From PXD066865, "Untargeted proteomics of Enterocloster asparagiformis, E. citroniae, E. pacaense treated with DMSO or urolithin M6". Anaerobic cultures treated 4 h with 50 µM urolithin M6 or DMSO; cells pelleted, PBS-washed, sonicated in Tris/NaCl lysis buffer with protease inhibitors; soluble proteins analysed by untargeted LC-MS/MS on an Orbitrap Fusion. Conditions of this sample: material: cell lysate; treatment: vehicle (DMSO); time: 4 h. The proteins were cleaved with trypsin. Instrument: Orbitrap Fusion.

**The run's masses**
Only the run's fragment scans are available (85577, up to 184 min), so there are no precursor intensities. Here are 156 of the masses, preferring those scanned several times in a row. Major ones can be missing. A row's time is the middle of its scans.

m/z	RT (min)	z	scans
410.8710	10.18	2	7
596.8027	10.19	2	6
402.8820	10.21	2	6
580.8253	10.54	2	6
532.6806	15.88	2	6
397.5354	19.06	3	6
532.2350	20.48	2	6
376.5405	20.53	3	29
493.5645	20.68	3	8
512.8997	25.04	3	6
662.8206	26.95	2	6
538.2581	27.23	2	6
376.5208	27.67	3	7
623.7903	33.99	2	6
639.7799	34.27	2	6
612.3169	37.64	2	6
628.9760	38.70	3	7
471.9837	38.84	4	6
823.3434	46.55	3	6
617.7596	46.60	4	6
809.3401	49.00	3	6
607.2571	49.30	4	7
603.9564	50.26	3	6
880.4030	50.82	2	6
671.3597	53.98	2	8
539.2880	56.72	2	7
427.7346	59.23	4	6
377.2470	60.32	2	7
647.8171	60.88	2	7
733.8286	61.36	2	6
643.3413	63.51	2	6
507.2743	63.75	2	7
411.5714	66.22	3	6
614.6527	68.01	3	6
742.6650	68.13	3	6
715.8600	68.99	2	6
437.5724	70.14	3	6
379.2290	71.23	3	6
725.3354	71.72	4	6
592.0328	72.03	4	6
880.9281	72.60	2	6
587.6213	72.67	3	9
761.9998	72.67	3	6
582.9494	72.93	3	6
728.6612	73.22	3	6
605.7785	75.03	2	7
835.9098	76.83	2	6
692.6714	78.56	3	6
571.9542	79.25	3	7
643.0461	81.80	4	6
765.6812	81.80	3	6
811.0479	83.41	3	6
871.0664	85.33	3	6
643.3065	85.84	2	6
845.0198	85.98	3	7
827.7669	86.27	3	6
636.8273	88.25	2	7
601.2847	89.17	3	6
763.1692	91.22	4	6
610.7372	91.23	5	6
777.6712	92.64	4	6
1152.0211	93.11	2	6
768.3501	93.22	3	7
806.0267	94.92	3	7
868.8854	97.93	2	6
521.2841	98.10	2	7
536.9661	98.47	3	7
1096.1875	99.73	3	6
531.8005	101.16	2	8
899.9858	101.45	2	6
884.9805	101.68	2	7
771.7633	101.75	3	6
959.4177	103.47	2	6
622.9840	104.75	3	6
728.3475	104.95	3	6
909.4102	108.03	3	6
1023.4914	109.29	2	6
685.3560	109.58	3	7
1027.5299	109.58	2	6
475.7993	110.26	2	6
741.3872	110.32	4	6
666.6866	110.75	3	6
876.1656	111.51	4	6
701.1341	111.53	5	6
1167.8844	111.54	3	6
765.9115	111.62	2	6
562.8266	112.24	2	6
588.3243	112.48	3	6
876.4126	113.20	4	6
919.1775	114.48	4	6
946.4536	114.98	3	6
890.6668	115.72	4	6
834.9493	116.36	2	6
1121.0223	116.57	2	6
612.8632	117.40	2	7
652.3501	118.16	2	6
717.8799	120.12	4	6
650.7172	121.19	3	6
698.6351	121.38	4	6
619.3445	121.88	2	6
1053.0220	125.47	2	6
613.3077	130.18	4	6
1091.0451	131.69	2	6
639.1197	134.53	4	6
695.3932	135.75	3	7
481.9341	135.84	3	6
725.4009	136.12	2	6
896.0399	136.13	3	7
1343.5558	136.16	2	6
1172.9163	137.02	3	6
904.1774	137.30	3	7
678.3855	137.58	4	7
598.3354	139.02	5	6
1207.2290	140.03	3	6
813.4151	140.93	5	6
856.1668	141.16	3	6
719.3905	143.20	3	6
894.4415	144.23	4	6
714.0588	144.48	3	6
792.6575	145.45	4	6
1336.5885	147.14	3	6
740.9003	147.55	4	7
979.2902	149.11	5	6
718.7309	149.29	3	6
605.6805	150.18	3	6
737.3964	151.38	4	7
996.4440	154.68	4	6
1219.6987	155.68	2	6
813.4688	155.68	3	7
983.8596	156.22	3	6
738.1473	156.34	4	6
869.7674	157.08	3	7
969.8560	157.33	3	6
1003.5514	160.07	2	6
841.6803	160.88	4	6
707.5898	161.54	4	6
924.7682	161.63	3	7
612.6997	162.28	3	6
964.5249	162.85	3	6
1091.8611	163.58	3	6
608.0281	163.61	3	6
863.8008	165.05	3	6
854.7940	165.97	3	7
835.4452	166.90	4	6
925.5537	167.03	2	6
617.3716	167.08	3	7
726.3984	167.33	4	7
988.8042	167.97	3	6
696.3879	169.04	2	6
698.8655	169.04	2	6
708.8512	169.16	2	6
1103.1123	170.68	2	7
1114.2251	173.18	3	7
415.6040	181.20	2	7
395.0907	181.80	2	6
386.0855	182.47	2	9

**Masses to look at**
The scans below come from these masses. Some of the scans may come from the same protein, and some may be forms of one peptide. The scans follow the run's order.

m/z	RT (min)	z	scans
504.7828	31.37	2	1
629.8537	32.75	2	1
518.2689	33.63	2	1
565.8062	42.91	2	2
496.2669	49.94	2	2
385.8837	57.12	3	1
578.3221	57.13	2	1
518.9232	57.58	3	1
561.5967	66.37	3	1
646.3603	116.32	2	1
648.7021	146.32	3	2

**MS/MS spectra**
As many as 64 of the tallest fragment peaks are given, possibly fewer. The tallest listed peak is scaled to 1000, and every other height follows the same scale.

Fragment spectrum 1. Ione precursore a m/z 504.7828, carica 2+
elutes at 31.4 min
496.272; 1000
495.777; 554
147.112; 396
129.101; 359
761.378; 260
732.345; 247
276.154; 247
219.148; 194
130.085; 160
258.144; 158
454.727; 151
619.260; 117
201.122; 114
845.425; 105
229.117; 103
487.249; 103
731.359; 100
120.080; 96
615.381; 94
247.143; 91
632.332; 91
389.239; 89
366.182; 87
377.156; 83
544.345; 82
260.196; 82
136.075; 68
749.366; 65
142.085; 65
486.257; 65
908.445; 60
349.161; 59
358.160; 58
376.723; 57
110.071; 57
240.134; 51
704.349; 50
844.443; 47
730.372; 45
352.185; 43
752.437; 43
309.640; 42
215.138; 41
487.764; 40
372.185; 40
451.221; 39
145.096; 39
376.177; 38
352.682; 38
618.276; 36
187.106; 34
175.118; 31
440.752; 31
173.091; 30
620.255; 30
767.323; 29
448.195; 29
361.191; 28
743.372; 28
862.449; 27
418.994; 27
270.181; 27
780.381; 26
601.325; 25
Fragment matches: y1 = 147.112; y2 = 260.196; y5 = 544.345; y6 = 615.381; y7 = 752.437; y7^2 = 376.723; y9^2 = 440.752; b8 = 749.366; b9 = 862.449; y1-H2O = 129.101; y1-NH3 = 130.085; b4-NH3 = 377.156; b5-NH3 = 448.195; b7-H2O = 618.276; b7-NH3 = 619.260; b7-H2O^2 = 309.640; b8-H2O = 731.359; b8-NH3 = 732.345; b8-H2O^2 = 366.182; b9-H2O = 844.443; b9-NH3 = 845.425; precursor-H2O^2 = 495.777; precursor-NH3^2 = 496.272; imm H = 110.071
Candidate: QGAHAGNLIK 99%

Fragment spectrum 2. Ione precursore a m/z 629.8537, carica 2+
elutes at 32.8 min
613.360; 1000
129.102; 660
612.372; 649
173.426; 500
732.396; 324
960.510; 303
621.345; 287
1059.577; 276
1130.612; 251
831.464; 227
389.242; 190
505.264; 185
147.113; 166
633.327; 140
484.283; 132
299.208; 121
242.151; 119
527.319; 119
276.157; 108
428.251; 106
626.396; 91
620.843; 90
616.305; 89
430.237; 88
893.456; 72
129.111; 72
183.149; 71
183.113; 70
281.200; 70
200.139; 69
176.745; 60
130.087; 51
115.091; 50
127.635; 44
Fragment matches: y1 = 147.113; y4 = 505.264; y5 = 633.327; y6 = 732.396; y7 = 831.464; y8 = 960.510; y9 = 1059.577; y10 = 1130.612; b2 = 200.139; b3 = 299.208; b4 = 428.251; b5 = 527.319; b6 = 626.396; y1-H2O = 129.102; y1-NH3 = 130.087; y5-NH3 = 616.305; b2-NH3 = 183.113; b3-H2O = 281.200; precursor-H2O^2 = 620.843; precursor-NH3^2 = 621.345
Candidate: KAVEVVQEQTK 99%

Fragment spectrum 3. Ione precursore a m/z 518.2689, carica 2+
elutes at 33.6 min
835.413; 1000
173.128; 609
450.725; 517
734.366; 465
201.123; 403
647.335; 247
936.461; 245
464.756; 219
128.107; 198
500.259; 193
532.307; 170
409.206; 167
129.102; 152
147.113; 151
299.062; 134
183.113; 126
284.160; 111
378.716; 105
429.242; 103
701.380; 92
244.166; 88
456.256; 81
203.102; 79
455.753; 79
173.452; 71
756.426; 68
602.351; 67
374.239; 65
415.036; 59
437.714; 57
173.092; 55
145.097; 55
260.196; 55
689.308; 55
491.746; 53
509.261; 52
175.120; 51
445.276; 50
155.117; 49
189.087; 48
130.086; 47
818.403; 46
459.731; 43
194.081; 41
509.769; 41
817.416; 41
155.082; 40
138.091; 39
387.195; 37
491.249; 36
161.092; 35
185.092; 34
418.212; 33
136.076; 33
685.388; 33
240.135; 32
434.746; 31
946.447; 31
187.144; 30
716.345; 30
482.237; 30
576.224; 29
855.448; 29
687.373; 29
Fragment matches: y1 = 147.113; y2 = 260.196; y3 = 374.239; y4 = 445.276; y5 = 532.307; y6 = 647.335; y7 = 734.366; y8 = 835.413; y8^2 = 418.212; y9 = 936.461; b2 = 201.123; y1-H2O = 129.102; y1-NH3 = 130.086; y8-H2O^2 = 409.206; y9-H2O^2 = 459.731; b2-H2O = 183.113; b3-H2O = 284.160; a2 = 173.128; precursor-H2O^2 = 509.261; internal-TS-CO = 161.092; internal-TT-H2O = 185.092; internal-TS = 189.087; internal-TT = 203.102
Candidate: VTTSDSANIK 99%

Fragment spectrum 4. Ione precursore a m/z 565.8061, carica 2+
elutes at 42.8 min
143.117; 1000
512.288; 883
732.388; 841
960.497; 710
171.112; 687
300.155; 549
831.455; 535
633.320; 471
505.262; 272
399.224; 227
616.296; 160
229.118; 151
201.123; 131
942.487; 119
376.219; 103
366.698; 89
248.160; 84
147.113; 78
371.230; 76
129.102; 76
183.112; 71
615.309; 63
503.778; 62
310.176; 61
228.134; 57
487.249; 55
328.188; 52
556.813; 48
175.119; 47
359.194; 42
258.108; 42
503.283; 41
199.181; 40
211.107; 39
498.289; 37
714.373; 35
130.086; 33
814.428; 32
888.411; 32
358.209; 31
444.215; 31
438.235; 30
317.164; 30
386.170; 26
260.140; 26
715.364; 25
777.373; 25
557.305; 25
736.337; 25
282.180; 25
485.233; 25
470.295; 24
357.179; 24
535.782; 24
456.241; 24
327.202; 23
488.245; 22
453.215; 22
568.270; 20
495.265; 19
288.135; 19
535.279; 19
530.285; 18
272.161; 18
Compared with scan 2, this peptide measures about 128.10 Da lighter. Recurring here: scan 2's y1, y4, y5, y6, y7 and y8. Moved by the same mass: scan 2's b3 to 171.112 (b2 here), b4 to 300.155 (b3 here), b5 to 399.224 (b4 here), b6 to 498.289 (b5 here).
Fragment matches: y1 = 147.113; y2 = 248.160; y3 = 376.219; y4 = 505.262; y5 = 633.320; y5^2 = 317.164; y6 = 732.388; y6^2 = 366.698; y7 = 831.455; y8 = 960.497; y9^2 = 530.285; b2 = 171.112; b3 = 300.155; b4 = 399.224; b5 = 498.289; y1-H2O = 129.102; y1-NH3 = 130.086; y3-H2O = 358.209; y3-NH3 = 359.194; y4-H2O = 487.249; y5-H2O = 615.309; y5-NH3 = 616.296; y6-H2O = 714.373; y6-NH3 = 715.364; y7-NH3 = 814.428; y8-H2O = 942.487; a2 = 143.117; a3 = 272.161; a4 = 371.230; a5 = 470.295; internal-VE-CO = 201.123; internal-VE-H2O = 211.107; internal-VQ = 228.134; internal-VE = 229.118; internal-QE = 258.108; internal-VEV-H2O = 310.176; internal-VVQ = 327.202; internal-VEV = 328.188; internal-VQE = 357.179; internal-QEQ = 386.170; internal-VQEQ = 485.233
Candidate: AVEVVQEQTK 99%

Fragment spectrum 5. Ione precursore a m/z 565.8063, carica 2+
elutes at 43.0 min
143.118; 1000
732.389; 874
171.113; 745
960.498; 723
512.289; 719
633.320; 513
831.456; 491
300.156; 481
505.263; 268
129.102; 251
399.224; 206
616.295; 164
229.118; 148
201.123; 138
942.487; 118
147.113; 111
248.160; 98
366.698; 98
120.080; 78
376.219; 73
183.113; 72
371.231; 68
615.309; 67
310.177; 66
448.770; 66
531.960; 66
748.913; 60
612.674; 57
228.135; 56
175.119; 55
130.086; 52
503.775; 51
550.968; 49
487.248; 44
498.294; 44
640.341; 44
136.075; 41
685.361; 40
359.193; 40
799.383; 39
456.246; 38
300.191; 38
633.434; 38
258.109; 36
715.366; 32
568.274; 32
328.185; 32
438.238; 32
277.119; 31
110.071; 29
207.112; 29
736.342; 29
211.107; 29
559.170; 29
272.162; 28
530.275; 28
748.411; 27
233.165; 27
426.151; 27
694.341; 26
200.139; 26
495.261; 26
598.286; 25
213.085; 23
The same precursor as scan 4 and at about the same time. The peaks in common include scan 4's y2, y3, y4, y5, y6, y6^2, y7 and y8.
Fragment matches: y1 = 147.113; y2 = 248.160; y3 = 376.219; y4 = 505.263; y5 = 633.320; y6 = 732.389; y6^2 = 366.698; y7 = 831.456; y8 = 960.498; b2 = 171.113; b3 = 300.156; b4 = 399.224; b5 = 498.294; y1-H2O = 129.102; y1-NH3 = 130.086; y3-NH3 = 359.193; y4-H2O = 487.248; y5-H2O = 615.309; y5-NH3 = 616.295; y6-NH3 = 715.366; y8-H2O = 942.487; a2 = 143.118; a3 = 272.162; a4 = 371.231; internal-VQ-CO = 200.139; internal-VE-CO = 201.123; internal-VE-H2O = 211.107; internal-VQ = 228.135; internal-VE = 229.118; internal-QE = 258.109; internal-VEV-H2O = 310.177; internal-VEV = 328.185; internal-EVVQ = 456.246
Candidate: AVEVVQEQTK 99%

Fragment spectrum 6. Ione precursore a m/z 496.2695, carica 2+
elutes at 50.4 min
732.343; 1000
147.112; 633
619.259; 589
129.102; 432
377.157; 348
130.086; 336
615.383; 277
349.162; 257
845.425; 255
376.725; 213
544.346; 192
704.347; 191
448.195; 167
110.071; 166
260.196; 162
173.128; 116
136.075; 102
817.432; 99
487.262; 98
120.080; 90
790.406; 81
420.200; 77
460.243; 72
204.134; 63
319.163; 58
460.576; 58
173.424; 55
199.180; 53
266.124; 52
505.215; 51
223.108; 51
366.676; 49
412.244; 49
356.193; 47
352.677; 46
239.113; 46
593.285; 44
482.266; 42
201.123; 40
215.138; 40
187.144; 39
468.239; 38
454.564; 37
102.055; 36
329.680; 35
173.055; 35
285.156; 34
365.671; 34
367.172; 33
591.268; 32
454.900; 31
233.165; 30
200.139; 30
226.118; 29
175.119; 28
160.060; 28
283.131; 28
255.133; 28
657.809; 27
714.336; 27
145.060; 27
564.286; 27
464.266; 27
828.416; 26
Relative to scan 1, the neutral mass is about 17.03 Da lighter. Recurring here: scan 1's y1, y2, y5, y6 and y7^2. Shifted by that mass: scan 1's b8 to 732.343, b9 to 845.425.
Fragment matches: y1 = 147.112; y2 = 260.196; y5 = 544.346; y6 = 615.383; y7^2 = 376.725; y8^2 = 412.244; b4 = 377.157; b5 = 448.195; b6 = 505.215; b7 = 619.259; b8 = 732.343; b8^2 = 366.676; b9 = 845.425; y1-H2O = 129.102; y1-NH3 = 130.086; b8-H2O = 714.336; a4 = 349.162; a5 = 420.200; a7 = 591.268; a8 = 704.347; a9 = 817.432; precursor-H2O^2 = 487.262; internal-GAH = 266.124; internal-GNL = 285.156; internal-AGNL = 356.193; imm H = 110.071
Candidate: (pyro)-QGAHAGNLIK 99%

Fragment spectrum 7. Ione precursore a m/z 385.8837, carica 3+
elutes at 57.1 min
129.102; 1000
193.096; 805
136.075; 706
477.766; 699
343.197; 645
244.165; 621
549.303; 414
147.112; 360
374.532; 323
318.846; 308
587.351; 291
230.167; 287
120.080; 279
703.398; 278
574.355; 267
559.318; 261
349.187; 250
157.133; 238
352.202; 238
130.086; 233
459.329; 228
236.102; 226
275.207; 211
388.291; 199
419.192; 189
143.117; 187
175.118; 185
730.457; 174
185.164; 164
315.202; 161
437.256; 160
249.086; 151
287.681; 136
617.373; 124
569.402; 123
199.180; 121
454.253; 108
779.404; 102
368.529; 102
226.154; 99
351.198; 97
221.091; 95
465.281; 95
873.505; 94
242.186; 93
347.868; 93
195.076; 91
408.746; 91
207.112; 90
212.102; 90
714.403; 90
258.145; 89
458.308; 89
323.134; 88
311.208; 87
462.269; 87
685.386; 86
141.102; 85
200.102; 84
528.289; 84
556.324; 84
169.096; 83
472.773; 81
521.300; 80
Fragment matches: y1 = 147.112; y2 = 275.207; y3 = 388.291; y4 = 459.329; y4^2 = 230.167; y5 = 574.355; y5^2 = 287.681; y6 = 703.398; y6^2 = 352.202; y7^2 = 408.746; y8 = 873.505; y8^2 = 437.256; y9^2 = 472.773; y10^2 = 521.300; y10^3 = 347.868; b2 = 212.102; y1-H2O = 129.102; y1-NH3 = 130.086; y6-H2O = 685.386; y6-H2O^2 = 343.197; b2-NH3 = 195.076; b4-NH3 = 323.134
Candidate: NPAGIEDALKK 99%

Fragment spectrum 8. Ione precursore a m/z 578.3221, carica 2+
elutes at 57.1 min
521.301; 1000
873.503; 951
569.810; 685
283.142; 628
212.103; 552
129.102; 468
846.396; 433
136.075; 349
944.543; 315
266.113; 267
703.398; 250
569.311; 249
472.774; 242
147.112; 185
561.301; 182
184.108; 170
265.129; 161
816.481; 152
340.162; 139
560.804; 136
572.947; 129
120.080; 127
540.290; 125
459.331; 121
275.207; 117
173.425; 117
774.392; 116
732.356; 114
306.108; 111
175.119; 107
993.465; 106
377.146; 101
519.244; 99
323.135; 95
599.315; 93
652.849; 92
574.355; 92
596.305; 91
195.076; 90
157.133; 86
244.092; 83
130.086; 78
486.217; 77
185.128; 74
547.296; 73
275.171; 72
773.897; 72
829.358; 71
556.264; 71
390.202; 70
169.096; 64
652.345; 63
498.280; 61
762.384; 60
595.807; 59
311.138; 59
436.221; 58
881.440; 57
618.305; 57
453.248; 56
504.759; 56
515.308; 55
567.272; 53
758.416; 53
The same neutral mass as scan 7, at another charge and at about the same time. Recurring here: that scan's y1, y2, y4, y5, y6, y8, y9^2 and y10^2.
Fragment matches: y1 = 147.112; y2 = 275.207; y4 = 459.331; y5 = 574.355; y6 = 703.398; y7 = 816.481; y8 = 873.503; y9 = 944.543; y9^2 = 472.774; y10^2 = 521.301; b2 = 212.103; b3 = 283.142; b4 = 340.162; b5 = 453.248; b9 = 881.440; y1-H2O = 129.102; y1-NH3 = 130.086; b2-NH3 = 195.076; b3-H2O = 265.129; b3-NH3 = 266.113; b4-NH3 = 323.135; b5-NH3 = 436.221; a2 = 184.108; precursor-H2O^2 = 569.311; precursor-NH3^2 = 569.810; internal-AL-CO = 157.133; internal-PA = 169.096; internal-AL = 185.128
Candidate: NPAGIEDALKK 99%
Looks chimeric with: YFNNVEDGAK [z=2] - y3 = 275.171; b2 = 311.138; y5 = 519.244; y6 = 618.305; y7 = 732.356; y8 = 846.396; y9 = 993.465

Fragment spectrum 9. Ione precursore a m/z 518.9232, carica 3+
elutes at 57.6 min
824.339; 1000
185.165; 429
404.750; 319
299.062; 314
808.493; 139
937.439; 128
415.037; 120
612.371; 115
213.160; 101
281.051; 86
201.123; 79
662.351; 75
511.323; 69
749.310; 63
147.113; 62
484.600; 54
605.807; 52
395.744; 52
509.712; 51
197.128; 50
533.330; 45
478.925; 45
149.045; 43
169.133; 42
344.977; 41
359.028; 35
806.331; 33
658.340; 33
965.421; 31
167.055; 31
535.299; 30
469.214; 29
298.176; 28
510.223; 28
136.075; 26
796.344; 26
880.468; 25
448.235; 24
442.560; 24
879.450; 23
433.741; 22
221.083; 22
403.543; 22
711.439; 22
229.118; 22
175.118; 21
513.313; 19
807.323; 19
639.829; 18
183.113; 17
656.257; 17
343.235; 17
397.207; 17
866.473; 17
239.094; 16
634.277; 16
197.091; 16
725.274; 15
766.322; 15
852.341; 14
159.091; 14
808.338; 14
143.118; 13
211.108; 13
Fragment matches: no assignments
Candidate: no peptide assigned

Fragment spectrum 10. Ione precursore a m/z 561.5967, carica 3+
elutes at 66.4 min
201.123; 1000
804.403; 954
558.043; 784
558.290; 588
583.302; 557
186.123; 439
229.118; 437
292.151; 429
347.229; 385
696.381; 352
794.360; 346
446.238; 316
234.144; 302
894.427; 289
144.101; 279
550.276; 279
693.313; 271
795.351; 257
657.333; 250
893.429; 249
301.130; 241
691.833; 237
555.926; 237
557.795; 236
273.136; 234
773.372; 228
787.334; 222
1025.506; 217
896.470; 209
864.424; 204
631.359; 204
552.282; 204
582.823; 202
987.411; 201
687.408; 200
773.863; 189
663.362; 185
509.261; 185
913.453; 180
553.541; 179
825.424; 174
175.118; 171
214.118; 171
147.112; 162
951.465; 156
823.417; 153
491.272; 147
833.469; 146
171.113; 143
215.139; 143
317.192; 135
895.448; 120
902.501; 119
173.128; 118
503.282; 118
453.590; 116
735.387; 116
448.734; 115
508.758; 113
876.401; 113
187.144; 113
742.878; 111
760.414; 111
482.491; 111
Fragment matches: y1 = 175.118; y3 = 317.192; y4 = 446.238; y5 = 583.302; y5^2 = 292.151; y6 = 696.381; y7 = 825.424; y8 = 896.470; y8^2 = 448.734; y9 = 1025.506; y12^2 = 691.833; y13^2 = 773.372; b2 = 301.130; b6 = 787.334; b8 = 987.411; a2 = 273.136; precursor-NH3^3 = 555.926
Candidate: HYEEVEAELHEAAR 99%

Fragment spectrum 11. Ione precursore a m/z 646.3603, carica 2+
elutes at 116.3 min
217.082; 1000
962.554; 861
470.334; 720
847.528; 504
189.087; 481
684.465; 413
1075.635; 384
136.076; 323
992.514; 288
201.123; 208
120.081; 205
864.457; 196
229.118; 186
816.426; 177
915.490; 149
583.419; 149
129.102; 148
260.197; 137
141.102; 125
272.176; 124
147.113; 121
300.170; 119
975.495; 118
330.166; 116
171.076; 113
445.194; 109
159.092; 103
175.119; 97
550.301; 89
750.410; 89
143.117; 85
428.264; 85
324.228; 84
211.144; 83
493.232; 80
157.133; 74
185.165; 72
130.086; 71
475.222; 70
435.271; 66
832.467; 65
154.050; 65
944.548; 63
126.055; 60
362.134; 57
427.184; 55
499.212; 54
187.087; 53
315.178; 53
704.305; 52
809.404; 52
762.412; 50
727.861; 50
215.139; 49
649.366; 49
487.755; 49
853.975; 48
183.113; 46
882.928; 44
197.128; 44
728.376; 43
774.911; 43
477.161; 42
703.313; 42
Fragment matches: y1 = 147.113; y2 = 260.197; y4 = 470.334; y5 = 583.419; y6 = 684.465; y7 = 847.528; y8 = 962.554; y9 = 1075.635; b2 = 217.082; b3 = 330.166; b4 = 445.194; y1-H2O = 129.102; y1-NH3 = 130.086; y8-H2O = 944.548; b4-H2O = 427.184; a2 = 189.087; internal-TL-H2O = 197.128; internal-ID-CO = 201.123; internal-LP = 211.144; internal-TL = 215.139; internal-ID = 229.118; internal-LPI = 324.228; internal-IDYT = 493.232; imm Y = 136.076
Candidate: SEIDYTLPILK 99%
Looks chimeric with: LWQNTVDLFR [z=2] - y1 = 175.119; b2 = 300.170; y3 = 435.271; y4 = 550.301; y5 = 649.366; y6 = 750.410; y7 = 864.457; y8 = 992.514

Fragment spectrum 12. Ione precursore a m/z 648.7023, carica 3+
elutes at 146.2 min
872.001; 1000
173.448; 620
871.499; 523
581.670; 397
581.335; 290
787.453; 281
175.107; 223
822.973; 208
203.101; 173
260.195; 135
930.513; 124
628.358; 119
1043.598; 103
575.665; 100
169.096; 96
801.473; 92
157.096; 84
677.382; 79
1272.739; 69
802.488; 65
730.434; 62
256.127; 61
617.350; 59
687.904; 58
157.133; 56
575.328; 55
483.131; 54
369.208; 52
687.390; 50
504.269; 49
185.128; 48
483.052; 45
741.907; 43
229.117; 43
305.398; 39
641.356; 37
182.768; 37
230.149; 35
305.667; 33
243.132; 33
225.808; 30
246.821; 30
Fragment matches: y2 = 260.195; y4 = 504.269; y5 = 617.350; y6 = 730.434; y7 = 801.473; y8 = 930.513; y9 = 1043.598; y11 = 1272.739; y12^2 = 687.390; y14^2 = 787.453; y15^2 = 822.973; y16^2 = 871.499; y16^3 = 581.335; b2 = 203.101; y11-NH3^2 = 628.358; a2 = 175.107; internal-PAS = 256.127; y16^3 13C = 581.670; y16^2 13C = 872.001
Candidate: TTPASLTTKIEALLDEIK 99%

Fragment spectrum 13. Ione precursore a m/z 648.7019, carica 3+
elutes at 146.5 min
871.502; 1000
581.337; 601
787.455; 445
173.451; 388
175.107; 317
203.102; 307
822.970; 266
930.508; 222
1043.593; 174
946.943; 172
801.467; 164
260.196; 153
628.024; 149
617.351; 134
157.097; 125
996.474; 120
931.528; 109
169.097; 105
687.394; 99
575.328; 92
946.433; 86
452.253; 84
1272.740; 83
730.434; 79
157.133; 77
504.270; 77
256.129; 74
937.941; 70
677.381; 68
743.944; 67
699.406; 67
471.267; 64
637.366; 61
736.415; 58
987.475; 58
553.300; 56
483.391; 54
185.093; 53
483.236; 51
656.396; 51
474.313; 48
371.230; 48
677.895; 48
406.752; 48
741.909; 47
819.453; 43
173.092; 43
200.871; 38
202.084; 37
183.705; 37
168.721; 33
The same precursor as scan 12 and at about the same time. The peaks in common include scan 12's y8, y9, y11, y12^2, y14^2, y15^2, y16^2 and y16^3.
Fragment matches: y2 = 260.196; y4 = 504.270; y5 = 617.351; y6 = 730.434; y7 = 801.467; y8 = 930.508; y9 = 1043.593; y11 = 1272.740; y12^2 = 687.394; y13^2 = 743.944; y14^2 = 787.455; y15^2 = 822.970; y16^2 = 871.502; y16^3 = 581.337; b2 = 203.102; y3-H2O = 371.230; b2-H2O = 185.093; b6-H2O = 553.300; a2 = 175.107; internal-PA = 169.097; internal-PAS = 256.129
Candidate: TTPASLTTKIEALLDEIK 99%

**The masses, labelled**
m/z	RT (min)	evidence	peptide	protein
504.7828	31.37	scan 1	QGAHAGNLIK	alaS
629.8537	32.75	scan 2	KAVEVVQEQTK	alaS
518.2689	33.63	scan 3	VTTSDSANIK	CdaR family protein (A0ABV1DI17)
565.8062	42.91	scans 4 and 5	AVEVVQEQTK	alaS
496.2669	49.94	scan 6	(pyro)-QGAHAGNLIK	alaS
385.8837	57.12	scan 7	NPAGIEDALKK	alaS
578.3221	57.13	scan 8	NPAGIEDALKK	alaS
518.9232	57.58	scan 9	no label	-
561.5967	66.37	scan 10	HYEEVEAELHEAAR	alaS
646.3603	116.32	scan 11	SEIDYTLPILK	CdaR family protein (A0ABV1DI17)
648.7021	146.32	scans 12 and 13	TTPASLTTKIEALLDEIK	alaS

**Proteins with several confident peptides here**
- Scans 1, 2, 4, 5, 6, 7, 8, 10, 12 and 13: 6 peptides of Alanine--tRNA ligase (alaS, A0AA41K6W0, Enterocloster citroniae). These scans cover residues 716-729, 733-750, 835-844 and 867-887 of its 887 residues.
- Scans 3 and 11: 2 peptides of CdaR family protein (WMQ36_30555, A0ABV1DI17, Enterocloster hominis). These scans cover residues 72-81 and 219-229 of its 444 residues.